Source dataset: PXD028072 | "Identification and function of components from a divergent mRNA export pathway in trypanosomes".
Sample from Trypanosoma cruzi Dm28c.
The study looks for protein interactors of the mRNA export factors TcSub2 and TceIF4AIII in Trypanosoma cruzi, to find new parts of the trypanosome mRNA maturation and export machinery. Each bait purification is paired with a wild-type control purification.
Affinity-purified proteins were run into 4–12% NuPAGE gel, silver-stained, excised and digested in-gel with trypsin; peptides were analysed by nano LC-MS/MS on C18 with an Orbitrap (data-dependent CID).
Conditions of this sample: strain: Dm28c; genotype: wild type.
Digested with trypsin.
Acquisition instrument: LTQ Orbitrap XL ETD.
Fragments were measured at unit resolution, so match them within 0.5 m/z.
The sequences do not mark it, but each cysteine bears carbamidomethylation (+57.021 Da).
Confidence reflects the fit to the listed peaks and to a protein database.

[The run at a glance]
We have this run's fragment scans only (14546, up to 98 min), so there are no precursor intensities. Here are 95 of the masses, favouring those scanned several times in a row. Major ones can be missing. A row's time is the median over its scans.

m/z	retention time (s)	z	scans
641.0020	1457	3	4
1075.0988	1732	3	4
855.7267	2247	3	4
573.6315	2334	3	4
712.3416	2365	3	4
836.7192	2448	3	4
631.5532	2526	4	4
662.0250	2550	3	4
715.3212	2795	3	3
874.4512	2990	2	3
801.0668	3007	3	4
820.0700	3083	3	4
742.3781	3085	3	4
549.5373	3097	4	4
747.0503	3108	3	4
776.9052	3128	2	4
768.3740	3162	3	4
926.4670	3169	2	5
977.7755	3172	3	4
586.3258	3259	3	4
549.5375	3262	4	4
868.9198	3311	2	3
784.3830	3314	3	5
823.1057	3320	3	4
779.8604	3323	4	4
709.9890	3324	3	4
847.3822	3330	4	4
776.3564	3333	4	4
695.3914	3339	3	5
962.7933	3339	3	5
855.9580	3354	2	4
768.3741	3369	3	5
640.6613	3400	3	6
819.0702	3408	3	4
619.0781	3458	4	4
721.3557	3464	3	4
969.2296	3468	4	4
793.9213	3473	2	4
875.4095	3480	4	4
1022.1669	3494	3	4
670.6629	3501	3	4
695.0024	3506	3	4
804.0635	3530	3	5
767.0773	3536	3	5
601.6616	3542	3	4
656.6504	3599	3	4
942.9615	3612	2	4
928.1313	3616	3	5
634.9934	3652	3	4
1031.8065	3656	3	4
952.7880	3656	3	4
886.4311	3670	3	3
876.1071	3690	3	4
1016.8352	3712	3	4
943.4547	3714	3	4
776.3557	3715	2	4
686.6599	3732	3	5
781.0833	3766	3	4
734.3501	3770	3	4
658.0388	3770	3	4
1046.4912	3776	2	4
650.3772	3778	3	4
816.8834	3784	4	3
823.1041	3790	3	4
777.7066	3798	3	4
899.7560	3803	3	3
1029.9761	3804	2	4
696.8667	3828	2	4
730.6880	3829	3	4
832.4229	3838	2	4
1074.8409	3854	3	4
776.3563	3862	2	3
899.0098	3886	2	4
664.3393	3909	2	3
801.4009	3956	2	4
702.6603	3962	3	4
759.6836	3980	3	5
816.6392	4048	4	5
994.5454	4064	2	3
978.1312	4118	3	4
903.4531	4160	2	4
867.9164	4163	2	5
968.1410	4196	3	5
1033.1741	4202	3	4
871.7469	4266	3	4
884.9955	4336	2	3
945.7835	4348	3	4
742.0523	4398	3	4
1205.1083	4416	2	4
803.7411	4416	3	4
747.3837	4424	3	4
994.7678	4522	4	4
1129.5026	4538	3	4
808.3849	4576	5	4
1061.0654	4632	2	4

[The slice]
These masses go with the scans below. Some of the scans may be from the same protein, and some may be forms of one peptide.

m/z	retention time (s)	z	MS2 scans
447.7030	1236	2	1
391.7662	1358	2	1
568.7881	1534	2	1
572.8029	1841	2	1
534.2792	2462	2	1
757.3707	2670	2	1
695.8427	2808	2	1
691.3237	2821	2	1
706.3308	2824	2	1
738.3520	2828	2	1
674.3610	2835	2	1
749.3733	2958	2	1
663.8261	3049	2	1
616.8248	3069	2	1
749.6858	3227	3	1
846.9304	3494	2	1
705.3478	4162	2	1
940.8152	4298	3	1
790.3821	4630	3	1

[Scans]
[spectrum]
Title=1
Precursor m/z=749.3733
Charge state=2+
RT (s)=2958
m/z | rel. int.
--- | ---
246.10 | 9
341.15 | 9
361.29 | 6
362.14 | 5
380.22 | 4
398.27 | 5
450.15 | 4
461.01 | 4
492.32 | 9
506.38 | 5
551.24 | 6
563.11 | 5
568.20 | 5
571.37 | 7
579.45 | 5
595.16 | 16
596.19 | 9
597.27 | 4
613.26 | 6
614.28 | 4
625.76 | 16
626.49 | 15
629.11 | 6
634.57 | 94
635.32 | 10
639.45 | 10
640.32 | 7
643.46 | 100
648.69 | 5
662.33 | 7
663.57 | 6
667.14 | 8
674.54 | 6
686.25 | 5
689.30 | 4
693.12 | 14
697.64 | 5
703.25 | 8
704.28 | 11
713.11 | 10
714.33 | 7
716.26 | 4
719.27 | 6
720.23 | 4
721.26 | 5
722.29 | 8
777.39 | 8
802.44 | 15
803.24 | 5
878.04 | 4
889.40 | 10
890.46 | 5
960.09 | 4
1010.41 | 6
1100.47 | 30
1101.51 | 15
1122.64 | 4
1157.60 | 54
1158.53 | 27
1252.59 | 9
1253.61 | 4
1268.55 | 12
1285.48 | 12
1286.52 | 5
Top hit: LVQGPNSYFMDVK
Confidence: confident
From: 40S ribosomal protein S27 (TCDM_14332, V5BWH4)
Peak labels: 246.10 [y2] | 341.15 [b3] | 361.29 [y3] | 380.22 [b4-H2O] | 398.27 [b4] | 492.32 [y4] | 579.45 [y10++] | 634.57 [y11-H2O++] | 639.45 [y5] | 643.46 [y11++] | 693.12 [y12++] | 802.44 [y6] | 803.24 [y6 M+1] | 889.40 [y7] | 890.46 [y7 M+1] | 1100.47 [y9] | 1101.51 [y9 M+1] | 1157.60 [y10] | 1158.53 [y10 M+1] | 1252.59 [b11] | 1253.61 [b11 M+1] | 1268.55 [y11-NH3] | 1285.48 [y11] | 1286.52 [y11 M+1]

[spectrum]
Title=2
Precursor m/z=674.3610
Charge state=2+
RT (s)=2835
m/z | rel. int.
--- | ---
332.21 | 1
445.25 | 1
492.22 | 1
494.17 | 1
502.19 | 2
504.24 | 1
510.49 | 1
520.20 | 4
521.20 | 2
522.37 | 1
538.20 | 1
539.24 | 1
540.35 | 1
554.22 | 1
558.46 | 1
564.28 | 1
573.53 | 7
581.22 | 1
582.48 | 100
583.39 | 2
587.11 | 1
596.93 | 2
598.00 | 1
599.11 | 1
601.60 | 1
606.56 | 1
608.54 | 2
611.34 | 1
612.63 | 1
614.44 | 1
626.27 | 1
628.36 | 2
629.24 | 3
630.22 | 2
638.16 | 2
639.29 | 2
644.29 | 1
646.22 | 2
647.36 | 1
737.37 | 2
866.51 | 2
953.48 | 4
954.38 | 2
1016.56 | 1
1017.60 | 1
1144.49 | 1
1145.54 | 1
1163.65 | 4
Top hit: ALPLSEEYLQGK
Confidence: confident
From: Putative calpain cysteine peptidase (C3747_64g175, A0A2V2WQH7)
Peak labels: 573.53 [y10-H2O++] | 582.48 [y10++] | 953.48 [y8] | 954.38 [y8 M+1] | 1163.65 [y10]

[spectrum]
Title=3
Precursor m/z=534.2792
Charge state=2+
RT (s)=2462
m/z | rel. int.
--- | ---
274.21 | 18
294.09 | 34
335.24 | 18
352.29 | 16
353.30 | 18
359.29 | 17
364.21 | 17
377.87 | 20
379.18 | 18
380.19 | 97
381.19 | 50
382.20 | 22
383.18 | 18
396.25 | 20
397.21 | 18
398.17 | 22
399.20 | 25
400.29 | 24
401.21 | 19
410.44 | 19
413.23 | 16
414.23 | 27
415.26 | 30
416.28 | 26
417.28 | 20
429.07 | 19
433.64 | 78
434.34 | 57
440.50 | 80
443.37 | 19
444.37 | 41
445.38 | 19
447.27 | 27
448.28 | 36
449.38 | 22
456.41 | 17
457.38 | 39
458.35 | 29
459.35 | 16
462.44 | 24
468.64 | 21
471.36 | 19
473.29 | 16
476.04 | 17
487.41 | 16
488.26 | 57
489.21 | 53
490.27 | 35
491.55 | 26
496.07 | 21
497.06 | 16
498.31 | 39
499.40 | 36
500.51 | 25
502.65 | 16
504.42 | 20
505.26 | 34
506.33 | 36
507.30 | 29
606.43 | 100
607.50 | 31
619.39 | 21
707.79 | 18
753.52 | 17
Top hit: LGSGFPQSFK
Confidence: confident
From: Putative calpain cysteine peptidase (C3747_64g175, A0A2V2WQH7)
Peak labels: 294.09 [y2] | 606.43 [y5] | 607.50 [y5 M+1] | 753.52 [y6]

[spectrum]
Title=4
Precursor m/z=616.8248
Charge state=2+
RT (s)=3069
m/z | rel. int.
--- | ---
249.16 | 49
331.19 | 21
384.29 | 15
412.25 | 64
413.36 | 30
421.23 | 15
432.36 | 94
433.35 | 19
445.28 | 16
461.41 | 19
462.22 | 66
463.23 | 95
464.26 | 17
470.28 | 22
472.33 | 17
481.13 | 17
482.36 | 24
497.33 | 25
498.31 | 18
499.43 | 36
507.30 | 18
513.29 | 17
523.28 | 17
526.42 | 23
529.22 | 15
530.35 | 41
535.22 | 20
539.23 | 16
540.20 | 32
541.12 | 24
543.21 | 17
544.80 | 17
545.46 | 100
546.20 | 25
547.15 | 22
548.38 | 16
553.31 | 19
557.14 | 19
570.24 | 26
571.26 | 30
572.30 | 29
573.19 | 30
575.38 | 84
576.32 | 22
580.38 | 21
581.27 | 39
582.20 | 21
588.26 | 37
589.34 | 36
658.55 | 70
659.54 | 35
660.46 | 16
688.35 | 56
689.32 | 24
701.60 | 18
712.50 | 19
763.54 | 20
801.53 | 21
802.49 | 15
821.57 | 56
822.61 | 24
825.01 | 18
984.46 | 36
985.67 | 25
Top hit: [Gln->pyro-Glu]-QHYYLLTVGR
Confidence: confident
From: Probable eukaryotic initiation factor 4A (C4B63_2g782, A0A2V2W284)
Peak labels: 249.16 [b2] | 331.19 [y3] | 384.29 [a3] | 412.25 [b3] | 432.36 [y4] | 433.35 [y4 M+1] | 545.46 [y5] | 575.38 [b4] | 576.32 [b4 M+1] | 658.55 [y6] | 659.54 [y6 M+1] | 688.35 [b5] | 689.32 [b5 M+1] | 801.53 [b6] | 821.57 [y7] | 822.61 [y7 M+1]

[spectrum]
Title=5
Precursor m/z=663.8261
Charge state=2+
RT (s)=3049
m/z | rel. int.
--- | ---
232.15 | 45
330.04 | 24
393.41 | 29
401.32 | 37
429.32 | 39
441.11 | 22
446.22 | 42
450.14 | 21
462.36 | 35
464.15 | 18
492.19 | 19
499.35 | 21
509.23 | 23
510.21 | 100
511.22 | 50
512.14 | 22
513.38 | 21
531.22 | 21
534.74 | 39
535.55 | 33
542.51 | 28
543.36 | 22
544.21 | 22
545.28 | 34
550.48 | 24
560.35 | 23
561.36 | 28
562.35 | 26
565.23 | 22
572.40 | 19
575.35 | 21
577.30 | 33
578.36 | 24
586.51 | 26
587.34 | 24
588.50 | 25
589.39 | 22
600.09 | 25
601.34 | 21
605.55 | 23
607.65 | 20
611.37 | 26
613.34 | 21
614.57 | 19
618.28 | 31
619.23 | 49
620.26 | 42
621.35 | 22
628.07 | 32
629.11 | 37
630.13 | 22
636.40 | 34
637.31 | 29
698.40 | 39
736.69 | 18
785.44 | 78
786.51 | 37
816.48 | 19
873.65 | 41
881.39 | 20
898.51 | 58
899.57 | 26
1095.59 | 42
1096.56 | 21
Top hit: [Gln->pyro-Glu]-QFAVISHDVDGR
Confidence: confident
From: Proteasome regulatory non-ATPase subunit 2 (TCDM_07100, V5AV92)
Peak labels: 232.15 [y2] | 393.41 [y7++] | 401.32 [a4] | 429.32 [b4] | 446.22 [y4] | 499.35 [y9++] | 534.74 [y10++] | 542.51 [b5] | 561.36 [y5] | 611.37 [b6-H2O] | 698.40 [y6] | 785.44 [y7] | 786.51 [y7 M+1] | 881.39 [b8] | 898.51 [y8] | 899.57 [y8 M+1] | 1095.59 [b10] | 1096.56 [b10 M+1]

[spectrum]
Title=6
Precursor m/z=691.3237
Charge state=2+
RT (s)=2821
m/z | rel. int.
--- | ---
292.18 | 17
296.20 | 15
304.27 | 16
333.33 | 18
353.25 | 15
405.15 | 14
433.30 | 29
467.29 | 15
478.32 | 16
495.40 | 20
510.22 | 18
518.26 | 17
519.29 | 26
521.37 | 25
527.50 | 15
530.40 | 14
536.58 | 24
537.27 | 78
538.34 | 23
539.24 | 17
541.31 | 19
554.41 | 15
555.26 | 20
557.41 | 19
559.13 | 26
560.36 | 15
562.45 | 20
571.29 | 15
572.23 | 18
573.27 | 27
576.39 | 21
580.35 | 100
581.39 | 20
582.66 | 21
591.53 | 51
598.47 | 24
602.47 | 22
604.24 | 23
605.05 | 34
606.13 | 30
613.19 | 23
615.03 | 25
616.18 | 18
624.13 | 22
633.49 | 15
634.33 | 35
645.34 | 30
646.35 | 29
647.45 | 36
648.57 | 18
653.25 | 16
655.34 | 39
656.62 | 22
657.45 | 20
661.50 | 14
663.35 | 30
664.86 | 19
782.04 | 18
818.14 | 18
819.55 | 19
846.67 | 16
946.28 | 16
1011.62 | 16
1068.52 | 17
Top hit: EALGSCALFEER
Confidence: fairly confident
From: a variant or close relative of T-complex protein 1 subunit eta (TCDM_00106, V5C2S4)
Peak labels: 296.20 [b3-H2O] | 304.27 [y2] | 353.25 [b4-H2O] | 433.30 [y3] | 580.35 [y4] | 581.39 [y4 M+1] | 591.53 [y10++] | 1011.62 [y8] | 1068.52 [y9]

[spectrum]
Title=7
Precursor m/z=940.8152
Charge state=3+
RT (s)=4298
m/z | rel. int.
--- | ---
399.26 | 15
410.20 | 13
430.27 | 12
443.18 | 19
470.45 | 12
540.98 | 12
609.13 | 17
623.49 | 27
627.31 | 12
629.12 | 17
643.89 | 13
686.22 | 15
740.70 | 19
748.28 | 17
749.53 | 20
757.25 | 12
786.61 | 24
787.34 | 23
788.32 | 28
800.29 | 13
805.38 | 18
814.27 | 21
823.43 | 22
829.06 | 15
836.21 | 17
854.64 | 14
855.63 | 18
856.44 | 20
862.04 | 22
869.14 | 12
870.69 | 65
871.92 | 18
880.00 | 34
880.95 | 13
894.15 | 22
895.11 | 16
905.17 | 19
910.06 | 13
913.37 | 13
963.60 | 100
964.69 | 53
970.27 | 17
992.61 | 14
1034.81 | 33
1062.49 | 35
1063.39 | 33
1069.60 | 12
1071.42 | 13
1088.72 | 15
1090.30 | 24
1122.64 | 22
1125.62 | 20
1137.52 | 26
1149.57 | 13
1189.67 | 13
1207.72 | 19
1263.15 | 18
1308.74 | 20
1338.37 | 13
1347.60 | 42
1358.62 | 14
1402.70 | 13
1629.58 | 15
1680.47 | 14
Top hit: no confident match

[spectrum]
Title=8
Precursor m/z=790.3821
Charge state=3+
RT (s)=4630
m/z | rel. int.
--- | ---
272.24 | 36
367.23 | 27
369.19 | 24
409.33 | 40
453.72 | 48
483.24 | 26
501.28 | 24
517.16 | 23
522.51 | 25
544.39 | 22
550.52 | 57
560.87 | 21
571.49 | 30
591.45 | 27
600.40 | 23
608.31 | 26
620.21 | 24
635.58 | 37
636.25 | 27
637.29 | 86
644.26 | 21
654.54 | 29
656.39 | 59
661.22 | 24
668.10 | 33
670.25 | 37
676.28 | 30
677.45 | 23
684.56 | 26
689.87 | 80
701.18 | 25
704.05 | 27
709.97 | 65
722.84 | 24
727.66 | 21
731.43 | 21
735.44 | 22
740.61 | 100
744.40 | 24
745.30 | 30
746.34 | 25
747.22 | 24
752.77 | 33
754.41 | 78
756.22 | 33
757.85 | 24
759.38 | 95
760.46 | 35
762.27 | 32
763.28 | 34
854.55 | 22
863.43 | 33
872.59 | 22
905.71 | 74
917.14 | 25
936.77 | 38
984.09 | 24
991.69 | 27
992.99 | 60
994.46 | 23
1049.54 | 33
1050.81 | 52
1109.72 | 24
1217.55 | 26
Top hit: DVGMLCTLTPECSPYFLLPR
Confidence: fairly confident
From: Putative calpain cysteine peptidase (C3747_64g175, A0A2V2WQH7)
Peak labels: 272.24 [y2 or b3] | 600.40 [b11-H2O++] | 676.28 [b6] | 740.61 [y12++] | 872.59 [b8-H2O] | 905.71 [y7] | 936.77 [b16++] | 984.09 [y16++ or b17-H2O++] | 991.69 [b9] | 992.99 [b17++] | 1049.54 [y17++ or b18++] | 1217.55 [b11]

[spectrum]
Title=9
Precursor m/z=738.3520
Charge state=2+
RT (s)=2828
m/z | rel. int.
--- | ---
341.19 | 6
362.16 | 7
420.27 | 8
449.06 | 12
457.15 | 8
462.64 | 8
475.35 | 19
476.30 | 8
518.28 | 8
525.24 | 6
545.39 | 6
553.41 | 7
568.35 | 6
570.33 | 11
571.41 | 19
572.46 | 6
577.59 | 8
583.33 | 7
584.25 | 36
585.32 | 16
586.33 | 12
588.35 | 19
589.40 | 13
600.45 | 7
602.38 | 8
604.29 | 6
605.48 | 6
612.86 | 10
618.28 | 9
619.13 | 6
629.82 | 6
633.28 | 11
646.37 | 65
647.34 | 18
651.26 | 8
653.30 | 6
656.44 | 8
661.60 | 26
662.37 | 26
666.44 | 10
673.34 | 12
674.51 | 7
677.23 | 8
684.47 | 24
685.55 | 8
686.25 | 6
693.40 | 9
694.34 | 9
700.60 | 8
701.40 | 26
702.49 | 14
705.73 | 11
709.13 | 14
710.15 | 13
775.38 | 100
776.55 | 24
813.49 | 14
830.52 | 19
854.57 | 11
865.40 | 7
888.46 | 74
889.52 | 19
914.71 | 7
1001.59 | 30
Top hit: SCNLLIEPEMNR
Confidence: confident
From: Putative calpain cysteine peptidase (C3747_64g175, A0A2V2WQH7)
Peak labels: 362.16 [b3] | 420.27 [y3] | 457.15 [b4-H2O] | 475.35 [b4] | 476.30 [b4 M+1] | 570.33 [b5-H2O] | 571.41 [b5-NH3] | 572.46 [b5-NH3 M+1] | 588.35 [b5] | 646.37 [y5] | 647.34 [y5 M+1] | 684.47 [b6-NH3] | 685.55 [b6-NH3 M+1] | 701.40 [b6] | 702.49 [b6 M+1] | 775.38 [y6] | 776.55 [y6 M+1] | 813.49 [b7-NH3] | 830.52 [b7] | 888.46 [y7] | 889.52 [y7 M+1] | 1001.59 [y8]

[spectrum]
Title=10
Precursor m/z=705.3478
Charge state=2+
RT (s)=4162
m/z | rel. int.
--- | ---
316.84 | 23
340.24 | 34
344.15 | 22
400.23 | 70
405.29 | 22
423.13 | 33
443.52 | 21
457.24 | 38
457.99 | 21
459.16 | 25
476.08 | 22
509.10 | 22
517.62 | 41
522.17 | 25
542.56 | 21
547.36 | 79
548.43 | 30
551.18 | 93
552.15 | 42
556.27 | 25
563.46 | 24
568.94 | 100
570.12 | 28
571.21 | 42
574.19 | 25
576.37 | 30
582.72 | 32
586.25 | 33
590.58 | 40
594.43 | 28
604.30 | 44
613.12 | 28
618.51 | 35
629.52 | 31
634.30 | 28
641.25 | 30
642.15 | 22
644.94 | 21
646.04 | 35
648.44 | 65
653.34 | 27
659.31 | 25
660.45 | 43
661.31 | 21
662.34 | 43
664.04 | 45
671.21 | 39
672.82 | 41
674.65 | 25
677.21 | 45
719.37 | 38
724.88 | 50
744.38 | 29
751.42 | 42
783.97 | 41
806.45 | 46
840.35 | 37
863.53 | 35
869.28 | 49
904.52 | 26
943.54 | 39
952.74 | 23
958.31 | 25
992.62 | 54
Top hit: [Gln->pyro-Glu]-QTLMFSATFPQR
Confidence: confident
From: Probable eukaryotic initiation factor 4A (C4B63_2g782, A0A2V2W284)
Peak labels: 400.23 [y3] | 457.24 [b4] | 547.36 [y4] | 548.43 [y4 M+1] | 576.37 [a5] | 586.25 [b5-H2O] | 604.30 [b5] | 648.44 [y5] | 719.37 [y6] | 744.38 [b7-H2O] | 806.45 [y7]

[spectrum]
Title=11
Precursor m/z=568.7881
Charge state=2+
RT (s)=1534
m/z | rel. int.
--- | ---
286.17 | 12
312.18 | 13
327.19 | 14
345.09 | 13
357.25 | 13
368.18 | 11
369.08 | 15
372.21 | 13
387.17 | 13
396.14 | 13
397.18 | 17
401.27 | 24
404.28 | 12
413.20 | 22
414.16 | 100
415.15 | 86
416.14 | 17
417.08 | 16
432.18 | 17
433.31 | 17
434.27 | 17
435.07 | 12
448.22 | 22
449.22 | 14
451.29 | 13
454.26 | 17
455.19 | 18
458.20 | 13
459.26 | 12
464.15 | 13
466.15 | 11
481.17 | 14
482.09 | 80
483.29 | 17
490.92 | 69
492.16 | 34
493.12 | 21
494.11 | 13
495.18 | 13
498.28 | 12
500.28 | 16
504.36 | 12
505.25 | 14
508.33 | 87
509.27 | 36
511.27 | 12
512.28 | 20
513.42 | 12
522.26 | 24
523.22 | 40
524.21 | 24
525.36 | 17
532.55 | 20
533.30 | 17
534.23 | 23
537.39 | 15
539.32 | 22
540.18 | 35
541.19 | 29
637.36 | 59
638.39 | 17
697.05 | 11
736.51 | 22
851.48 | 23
Top hit: GVEDVEPVHR
Confidence: confident
From: Flagellum targeting protein kharon1 (TCDM_03483, V5B3K7)
Peak labels: 286.17 [b3] | 312.18 [y2] | 401.27 [b4] | 490.92 [y8++] | 500.28 [b5] | 508.33 [y4] | 509.27 [y4 M+1] | 540.18 [y9++] | 637.36 [y5] | 638.39 [y5 M+1] | 736.51 [y6] | 851.48 [y7]

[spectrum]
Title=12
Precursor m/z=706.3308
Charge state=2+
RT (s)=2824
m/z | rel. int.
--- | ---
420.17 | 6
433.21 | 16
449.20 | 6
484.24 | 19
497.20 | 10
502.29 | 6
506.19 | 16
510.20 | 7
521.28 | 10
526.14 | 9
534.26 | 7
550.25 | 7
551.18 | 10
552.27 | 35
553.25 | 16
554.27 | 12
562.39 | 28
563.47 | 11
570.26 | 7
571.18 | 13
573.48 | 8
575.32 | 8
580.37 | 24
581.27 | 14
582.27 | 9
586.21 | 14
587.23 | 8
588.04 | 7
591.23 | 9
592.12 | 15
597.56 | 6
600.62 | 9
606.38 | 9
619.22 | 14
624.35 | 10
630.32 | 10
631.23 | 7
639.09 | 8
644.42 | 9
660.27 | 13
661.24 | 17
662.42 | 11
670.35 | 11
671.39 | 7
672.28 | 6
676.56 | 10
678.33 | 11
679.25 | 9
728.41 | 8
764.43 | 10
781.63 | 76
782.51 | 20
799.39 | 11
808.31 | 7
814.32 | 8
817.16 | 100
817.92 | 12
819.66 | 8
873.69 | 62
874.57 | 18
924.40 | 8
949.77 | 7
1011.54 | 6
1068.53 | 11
Top hit: ETLGSCALFEER
Confidence: fairly confident
From: T-complex protein 1 subunit eta (TCDM_00106, V5C2S4)
Peak labels: 433.21 [y3] | 580.37 [y4] | 630.32 [b6-H2O] | 764.43 [y6] | 814.32 [b8-H2O] | 924.40 [y7] | 1011.54 [y8] | 1068.53 [y9]

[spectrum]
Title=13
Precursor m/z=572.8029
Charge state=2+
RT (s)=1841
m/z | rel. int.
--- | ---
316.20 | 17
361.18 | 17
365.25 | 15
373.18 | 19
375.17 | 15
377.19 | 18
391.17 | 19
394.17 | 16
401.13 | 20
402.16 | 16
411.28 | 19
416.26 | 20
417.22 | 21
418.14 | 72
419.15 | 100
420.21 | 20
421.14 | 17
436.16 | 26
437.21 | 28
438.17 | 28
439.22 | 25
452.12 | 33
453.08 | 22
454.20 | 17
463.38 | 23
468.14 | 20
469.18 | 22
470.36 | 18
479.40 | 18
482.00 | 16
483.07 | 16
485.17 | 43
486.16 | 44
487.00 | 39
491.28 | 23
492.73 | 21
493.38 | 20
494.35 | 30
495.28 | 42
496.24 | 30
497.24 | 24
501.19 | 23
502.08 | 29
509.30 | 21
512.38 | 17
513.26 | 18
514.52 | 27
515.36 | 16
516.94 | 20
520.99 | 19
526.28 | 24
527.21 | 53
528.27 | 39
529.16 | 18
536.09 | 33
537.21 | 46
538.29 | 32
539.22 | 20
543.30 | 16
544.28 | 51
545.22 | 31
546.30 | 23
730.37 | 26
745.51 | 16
Top hit: AAEELHYALK
Confidence: fairly confident
From: Probable eukaryotic initiation factor 4A (C4B63_2g782, A0A2V2W284)
Peak labels: 401.13 [b4] | 494.35 [y4] | 537.21 [y9++]

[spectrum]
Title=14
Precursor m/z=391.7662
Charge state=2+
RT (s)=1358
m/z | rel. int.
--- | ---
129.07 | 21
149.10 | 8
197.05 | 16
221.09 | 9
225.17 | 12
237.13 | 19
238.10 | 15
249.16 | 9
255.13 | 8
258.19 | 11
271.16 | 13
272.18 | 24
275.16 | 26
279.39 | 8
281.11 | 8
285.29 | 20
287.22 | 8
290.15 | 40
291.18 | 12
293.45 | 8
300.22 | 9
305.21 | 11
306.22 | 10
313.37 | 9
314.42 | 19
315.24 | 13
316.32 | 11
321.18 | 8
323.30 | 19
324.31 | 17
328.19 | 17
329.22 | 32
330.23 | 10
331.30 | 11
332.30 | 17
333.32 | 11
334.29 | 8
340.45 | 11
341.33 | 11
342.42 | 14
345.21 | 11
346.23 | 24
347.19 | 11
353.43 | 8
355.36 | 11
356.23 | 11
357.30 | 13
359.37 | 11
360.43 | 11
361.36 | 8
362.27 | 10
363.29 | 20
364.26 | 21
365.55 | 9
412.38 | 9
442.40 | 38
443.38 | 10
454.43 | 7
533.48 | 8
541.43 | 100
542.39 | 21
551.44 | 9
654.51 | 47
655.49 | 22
Top hit: KIVLGPR
Confidence: confident
From: Flagellum targeting protein kharon1 (TCDM_03483, V5B3K7)
Peak labels: 225.17 [b2-NH3] | 255.13 [y2-NH3] | 272.18 [y2] | 313.37 [a3] | 323.30 [b3-H2O] | 329.22 [y3] | 341.33 [b3] | 442.40 [y4] | 443.38 [y4 M+1] | 454.43 [b4] | 541.43 [y5] | 542.39 [y5 M+1] | 654.51 [y6] | 655.49 [y6 M+1]

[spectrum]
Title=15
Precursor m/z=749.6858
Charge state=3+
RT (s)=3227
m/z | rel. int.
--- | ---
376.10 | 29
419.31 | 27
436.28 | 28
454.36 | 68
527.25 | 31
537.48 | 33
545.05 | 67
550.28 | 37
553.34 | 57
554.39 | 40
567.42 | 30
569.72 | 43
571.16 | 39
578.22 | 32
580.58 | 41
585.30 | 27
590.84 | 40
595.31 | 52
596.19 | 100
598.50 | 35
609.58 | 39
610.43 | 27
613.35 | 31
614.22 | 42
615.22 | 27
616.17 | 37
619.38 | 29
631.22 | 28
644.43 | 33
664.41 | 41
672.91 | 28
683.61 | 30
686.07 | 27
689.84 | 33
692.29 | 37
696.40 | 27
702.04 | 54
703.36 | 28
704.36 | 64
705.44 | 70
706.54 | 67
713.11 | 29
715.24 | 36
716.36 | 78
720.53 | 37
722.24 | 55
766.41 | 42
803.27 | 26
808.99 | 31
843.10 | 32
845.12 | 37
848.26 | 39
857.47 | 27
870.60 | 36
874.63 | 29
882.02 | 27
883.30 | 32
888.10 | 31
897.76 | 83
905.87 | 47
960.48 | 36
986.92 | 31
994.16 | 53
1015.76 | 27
Top hit: SDAYIGDHDLEADEYVPLPK
Confidence: fairly confident
From: RuvB-like helicase (TCDM_02843, V5BQJ1)
Peak labels: 436.28 [y4-H2O] | 454.36 [y4] | 550.28 [b5] | 553.34 [y5] | 644.43 [b12++] | 702.04 [b13++] | 716.36 [y6] | 722.24 [b7] | 766.41 [b14++] | 905.87 [y16++] | 960.48 [y8]

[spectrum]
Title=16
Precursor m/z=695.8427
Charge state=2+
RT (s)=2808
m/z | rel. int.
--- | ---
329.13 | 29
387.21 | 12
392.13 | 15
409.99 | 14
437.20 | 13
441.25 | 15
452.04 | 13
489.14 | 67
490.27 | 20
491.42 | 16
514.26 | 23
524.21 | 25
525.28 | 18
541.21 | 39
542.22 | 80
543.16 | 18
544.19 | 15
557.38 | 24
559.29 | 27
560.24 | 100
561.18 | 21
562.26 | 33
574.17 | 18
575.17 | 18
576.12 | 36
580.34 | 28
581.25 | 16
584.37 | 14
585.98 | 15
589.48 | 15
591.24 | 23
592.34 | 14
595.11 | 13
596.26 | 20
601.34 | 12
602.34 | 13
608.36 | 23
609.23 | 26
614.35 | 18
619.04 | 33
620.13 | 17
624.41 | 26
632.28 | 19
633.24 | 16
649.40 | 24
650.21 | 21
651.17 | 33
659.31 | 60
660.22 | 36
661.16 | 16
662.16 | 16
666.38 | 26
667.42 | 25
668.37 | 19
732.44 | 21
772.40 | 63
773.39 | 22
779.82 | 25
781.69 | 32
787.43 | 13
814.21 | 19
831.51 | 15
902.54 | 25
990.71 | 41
Top hit: FENDILVACPGR
Confidence: confident
From: Probable eukaryotic initiation factor 4A (C4B63_2g782, A0A2V2W284)
Peak labels: 329.13 [y3] | 489.14 [y4 or b4-NH3] | 542.22 [y5-H2O] | 560.24 [y5] | 561.18 [y5 M+1] | 591.24 [a5] | 659.31 [y6] | 772.40 [y7] | 773.39 [y7 M+1]

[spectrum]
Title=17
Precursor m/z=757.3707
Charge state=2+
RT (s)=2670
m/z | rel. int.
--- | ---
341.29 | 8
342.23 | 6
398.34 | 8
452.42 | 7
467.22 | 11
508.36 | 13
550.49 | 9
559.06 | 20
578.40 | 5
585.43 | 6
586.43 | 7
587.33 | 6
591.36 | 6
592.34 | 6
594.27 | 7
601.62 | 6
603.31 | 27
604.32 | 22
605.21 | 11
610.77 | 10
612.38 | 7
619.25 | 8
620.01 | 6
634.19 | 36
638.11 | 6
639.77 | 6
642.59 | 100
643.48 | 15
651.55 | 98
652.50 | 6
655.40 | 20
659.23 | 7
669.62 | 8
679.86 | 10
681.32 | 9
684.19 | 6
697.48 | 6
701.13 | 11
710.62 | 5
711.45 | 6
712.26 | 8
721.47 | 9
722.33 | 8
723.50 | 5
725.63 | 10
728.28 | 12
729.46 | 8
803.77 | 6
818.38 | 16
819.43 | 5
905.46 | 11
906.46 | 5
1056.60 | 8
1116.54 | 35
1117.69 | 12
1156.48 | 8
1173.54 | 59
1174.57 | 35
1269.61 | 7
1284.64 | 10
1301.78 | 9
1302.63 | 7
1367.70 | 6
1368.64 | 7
Relative to scan 1, the neutral mass is about 15.99 Da heavier. Recurring here: that scan's b3 and b4. Shifted by that mass: scan 1's y4 to 508.36, y5 to 655.40, y6 to 818.38, y7 to 905.46, y9 to 1116.54.
Top hit: LVQGPNSYFM[Oxidation]DVK
Confidence: confident
From: 40S ribosomal protein S27 (TCDM_14332, V5BWH4)
Peak labels: 341.29 [b3] | 398.34 [b4] | 508.36 [y4] | 559.06 [y9++] | 591.36 [b6-H2O] | 642.59 [y11-H2O++] | 651.55 [y11++] | 655.40 [y5] | 701.13 [y12++] | 818.38 [y6] | 819.43 [y6 M+1] | 905.46 [y7] | 906.46 [y7 M+1] | 1116.54 [y9] | 1117.69 [y9 M+1] | 1156.48 [y10-NH3] | 1173.54 [y10] | 1174.57 [y10 M+1] | 1284.64 [y11-NH3] | 1301.78 [y11] | 1302.63 [y11 M+1] | 1367.70 [b12]

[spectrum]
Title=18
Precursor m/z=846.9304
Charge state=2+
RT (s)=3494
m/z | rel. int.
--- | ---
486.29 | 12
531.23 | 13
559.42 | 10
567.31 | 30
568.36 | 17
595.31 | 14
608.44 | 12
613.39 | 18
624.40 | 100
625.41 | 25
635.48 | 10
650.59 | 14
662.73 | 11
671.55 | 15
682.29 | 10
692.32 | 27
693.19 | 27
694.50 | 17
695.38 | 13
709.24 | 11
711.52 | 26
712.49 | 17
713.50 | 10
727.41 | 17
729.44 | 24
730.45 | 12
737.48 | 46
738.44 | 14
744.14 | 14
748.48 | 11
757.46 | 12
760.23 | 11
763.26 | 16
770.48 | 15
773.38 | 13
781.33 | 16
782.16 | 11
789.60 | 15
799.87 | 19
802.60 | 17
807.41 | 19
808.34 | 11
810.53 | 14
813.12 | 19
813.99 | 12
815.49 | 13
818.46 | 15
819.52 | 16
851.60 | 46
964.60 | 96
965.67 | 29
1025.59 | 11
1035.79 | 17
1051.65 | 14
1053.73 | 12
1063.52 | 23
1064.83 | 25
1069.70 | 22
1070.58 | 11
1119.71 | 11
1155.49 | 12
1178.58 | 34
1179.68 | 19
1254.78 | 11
Top hit: ANESLDVLNLGQYTR
Confidence: confident
From: Flagellum targeting protein kharon1 (TCDM_03483, V5B3K7)
Peak labels: 567.31 [y4] | 613.39 [b6-NH3] | 624.40 [y5] | 625.41 [y5 M+1] | 729.44 [b7] | 730.45 [b7 M+1] | 737.48 [y6] | 738.44 [y6 M+1] | 851.60 [y7] | 964.60 [y8] | 965.67 [y8 M+1] | 1051.65 [b10-H2O] | 1063.52 [y9] | 1069.70 [b10] | 1070.58 [b10 M+1] | 1178.58 [y10] | 1179.68 [y10 M+1] | 1254.78 [b12]

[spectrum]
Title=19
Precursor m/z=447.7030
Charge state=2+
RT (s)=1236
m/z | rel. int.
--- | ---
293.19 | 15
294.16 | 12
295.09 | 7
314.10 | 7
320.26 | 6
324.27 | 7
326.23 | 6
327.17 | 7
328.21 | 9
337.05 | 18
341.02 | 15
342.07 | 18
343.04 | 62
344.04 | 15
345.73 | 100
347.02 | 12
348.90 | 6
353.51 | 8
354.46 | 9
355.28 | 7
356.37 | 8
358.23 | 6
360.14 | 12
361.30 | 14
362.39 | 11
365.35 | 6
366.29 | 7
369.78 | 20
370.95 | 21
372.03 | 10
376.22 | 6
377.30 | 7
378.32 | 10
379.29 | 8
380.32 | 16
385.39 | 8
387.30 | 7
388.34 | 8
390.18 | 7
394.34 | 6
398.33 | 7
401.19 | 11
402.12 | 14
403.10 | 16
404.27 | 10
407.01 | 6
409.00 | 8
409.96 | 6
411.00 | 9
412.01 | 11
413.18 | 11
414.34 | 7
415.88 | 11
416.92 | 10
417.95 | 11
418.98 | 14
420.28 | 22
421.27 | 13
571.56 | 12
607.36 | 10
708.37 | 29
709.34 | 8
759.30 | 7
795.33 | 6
Top hit: VSTDDMAR
Confidence: fairly confident
From: T-complex protein 1 subunit eta (TCDM_00106, V5C2S4)
Peak labels: 345.73 [y6-H2O++] | 360.14 [y3-NH3] | 377.30 [y3] | 398.33 [y7++] | 403.10 [b4] | 607.36 [y5] | 708.37 [y6] | 709.34 [y6 M+1] | 795.33 [y7]

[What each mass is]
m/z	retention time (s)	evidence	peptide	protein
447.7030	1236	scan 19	VSTDDMAR	T-complex protein 1 subunit eta (V5C2S4)
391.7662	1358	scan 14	KIVLGPR	Flagellum targeting protein kharon1 (V5B3K7)
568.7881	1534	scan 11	GVEDVEPVHR	Flagellum targeting protein kharon1 (V5B3K7)
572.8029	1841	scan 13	AAEELHYALK	Probable eukaryotic initiation factor 4A (A0A2V2W284)
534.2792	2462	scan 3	LGSGFPQSFK	Putative calpain cysteine peptidase (A0A2V2WQH7)
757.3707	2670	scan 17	LVQGPNSYFM[Oxidation]DVK	40S ribosomal protein S27 (V5BWH4)
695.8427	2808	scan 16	FENDILVACPGR	Probable eukaryotic initiation factor 4A (A0A2V2W284)
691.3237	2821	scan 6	EALGSCALFEER	a variant or close relative of T-complex protein 1 subunit eta (V5C2S4)
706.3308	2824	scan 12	ETLGSCALFEER	T-complex protein 1 subunit eta (V5C2S4)
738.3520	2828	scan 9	SCNLLIEPEMNR	Putative calpain cysteine peptidase (A0A2V2WQH7)
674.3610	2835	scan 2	ALPLSEEYLQGK	Putative calpain cysteine peptidase (A0A2V2WQH7)
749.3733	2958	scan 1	LVQGPNSYFMDVK	40S ribosomal protein S27 (V5BWH4)
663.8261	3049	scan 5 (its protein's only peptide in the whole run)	[Gln->pyro-Glu]-QFAVISHDVDGR	Proteasome regulatory non-ATPase subunit 2 (V5AV92) (rests on one peptide)
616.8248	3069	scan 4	[Gln->pyro-Glu]-QHYYLLTVGR	Probable eukaryotic initiation factor 4A (A0A2V2W284)
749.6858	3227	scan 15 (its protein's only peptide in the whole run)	SDAYIGDHDLEADEYVPLPK	RuvB-like helicase (V5BQJ1) (rests on one peptide)
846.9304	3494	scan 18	ANESLDVLNLGQYTR	Flagellum targeting protein kharon1 (V5B3K7)
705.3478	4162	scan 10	[Gln->pyro-Glu]-QTLMFSATFPQR	Probable eukaryotic initiation factor 4A (A0A2V2W284)
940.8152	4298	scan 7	no label	-
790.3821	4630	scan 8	DVGMLCTLTPECSPYFLLPR	Putative calpain cysteine peptidase (A0A2V2WQH7)

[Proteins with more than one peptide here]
- Scans 2, 3, 8 and 9: 4 peptides of Putative calpain cysteine peptidase (C3747_64g175, A0A2V2WQH7). These scans cover residues 153-164, 167-178, 606-625 and 685-694 of its 729 residues.
- Scans 4, 10, 13 and 16: 4 peptides of Probable eukaryotic initiation factor 4A (C4B63_2g782, A0A2V2W284). These scans cover residues 462-473, 526-537, 548-557 and 603-612 of its 810 residues.
- Scans 6, 12 and 19: 3 peptides of T-complex protein 1 subunit eta (TCDM_00106, V5C2S4) or of its close relatives.
- Scans 11, 14 and 18: 3 peptides of Flagellum targeting protein kharon1 (TCDM_03483, V5B3K7). These scans cover residues 227-241, 250-256 and 290-299 of its 405 residues.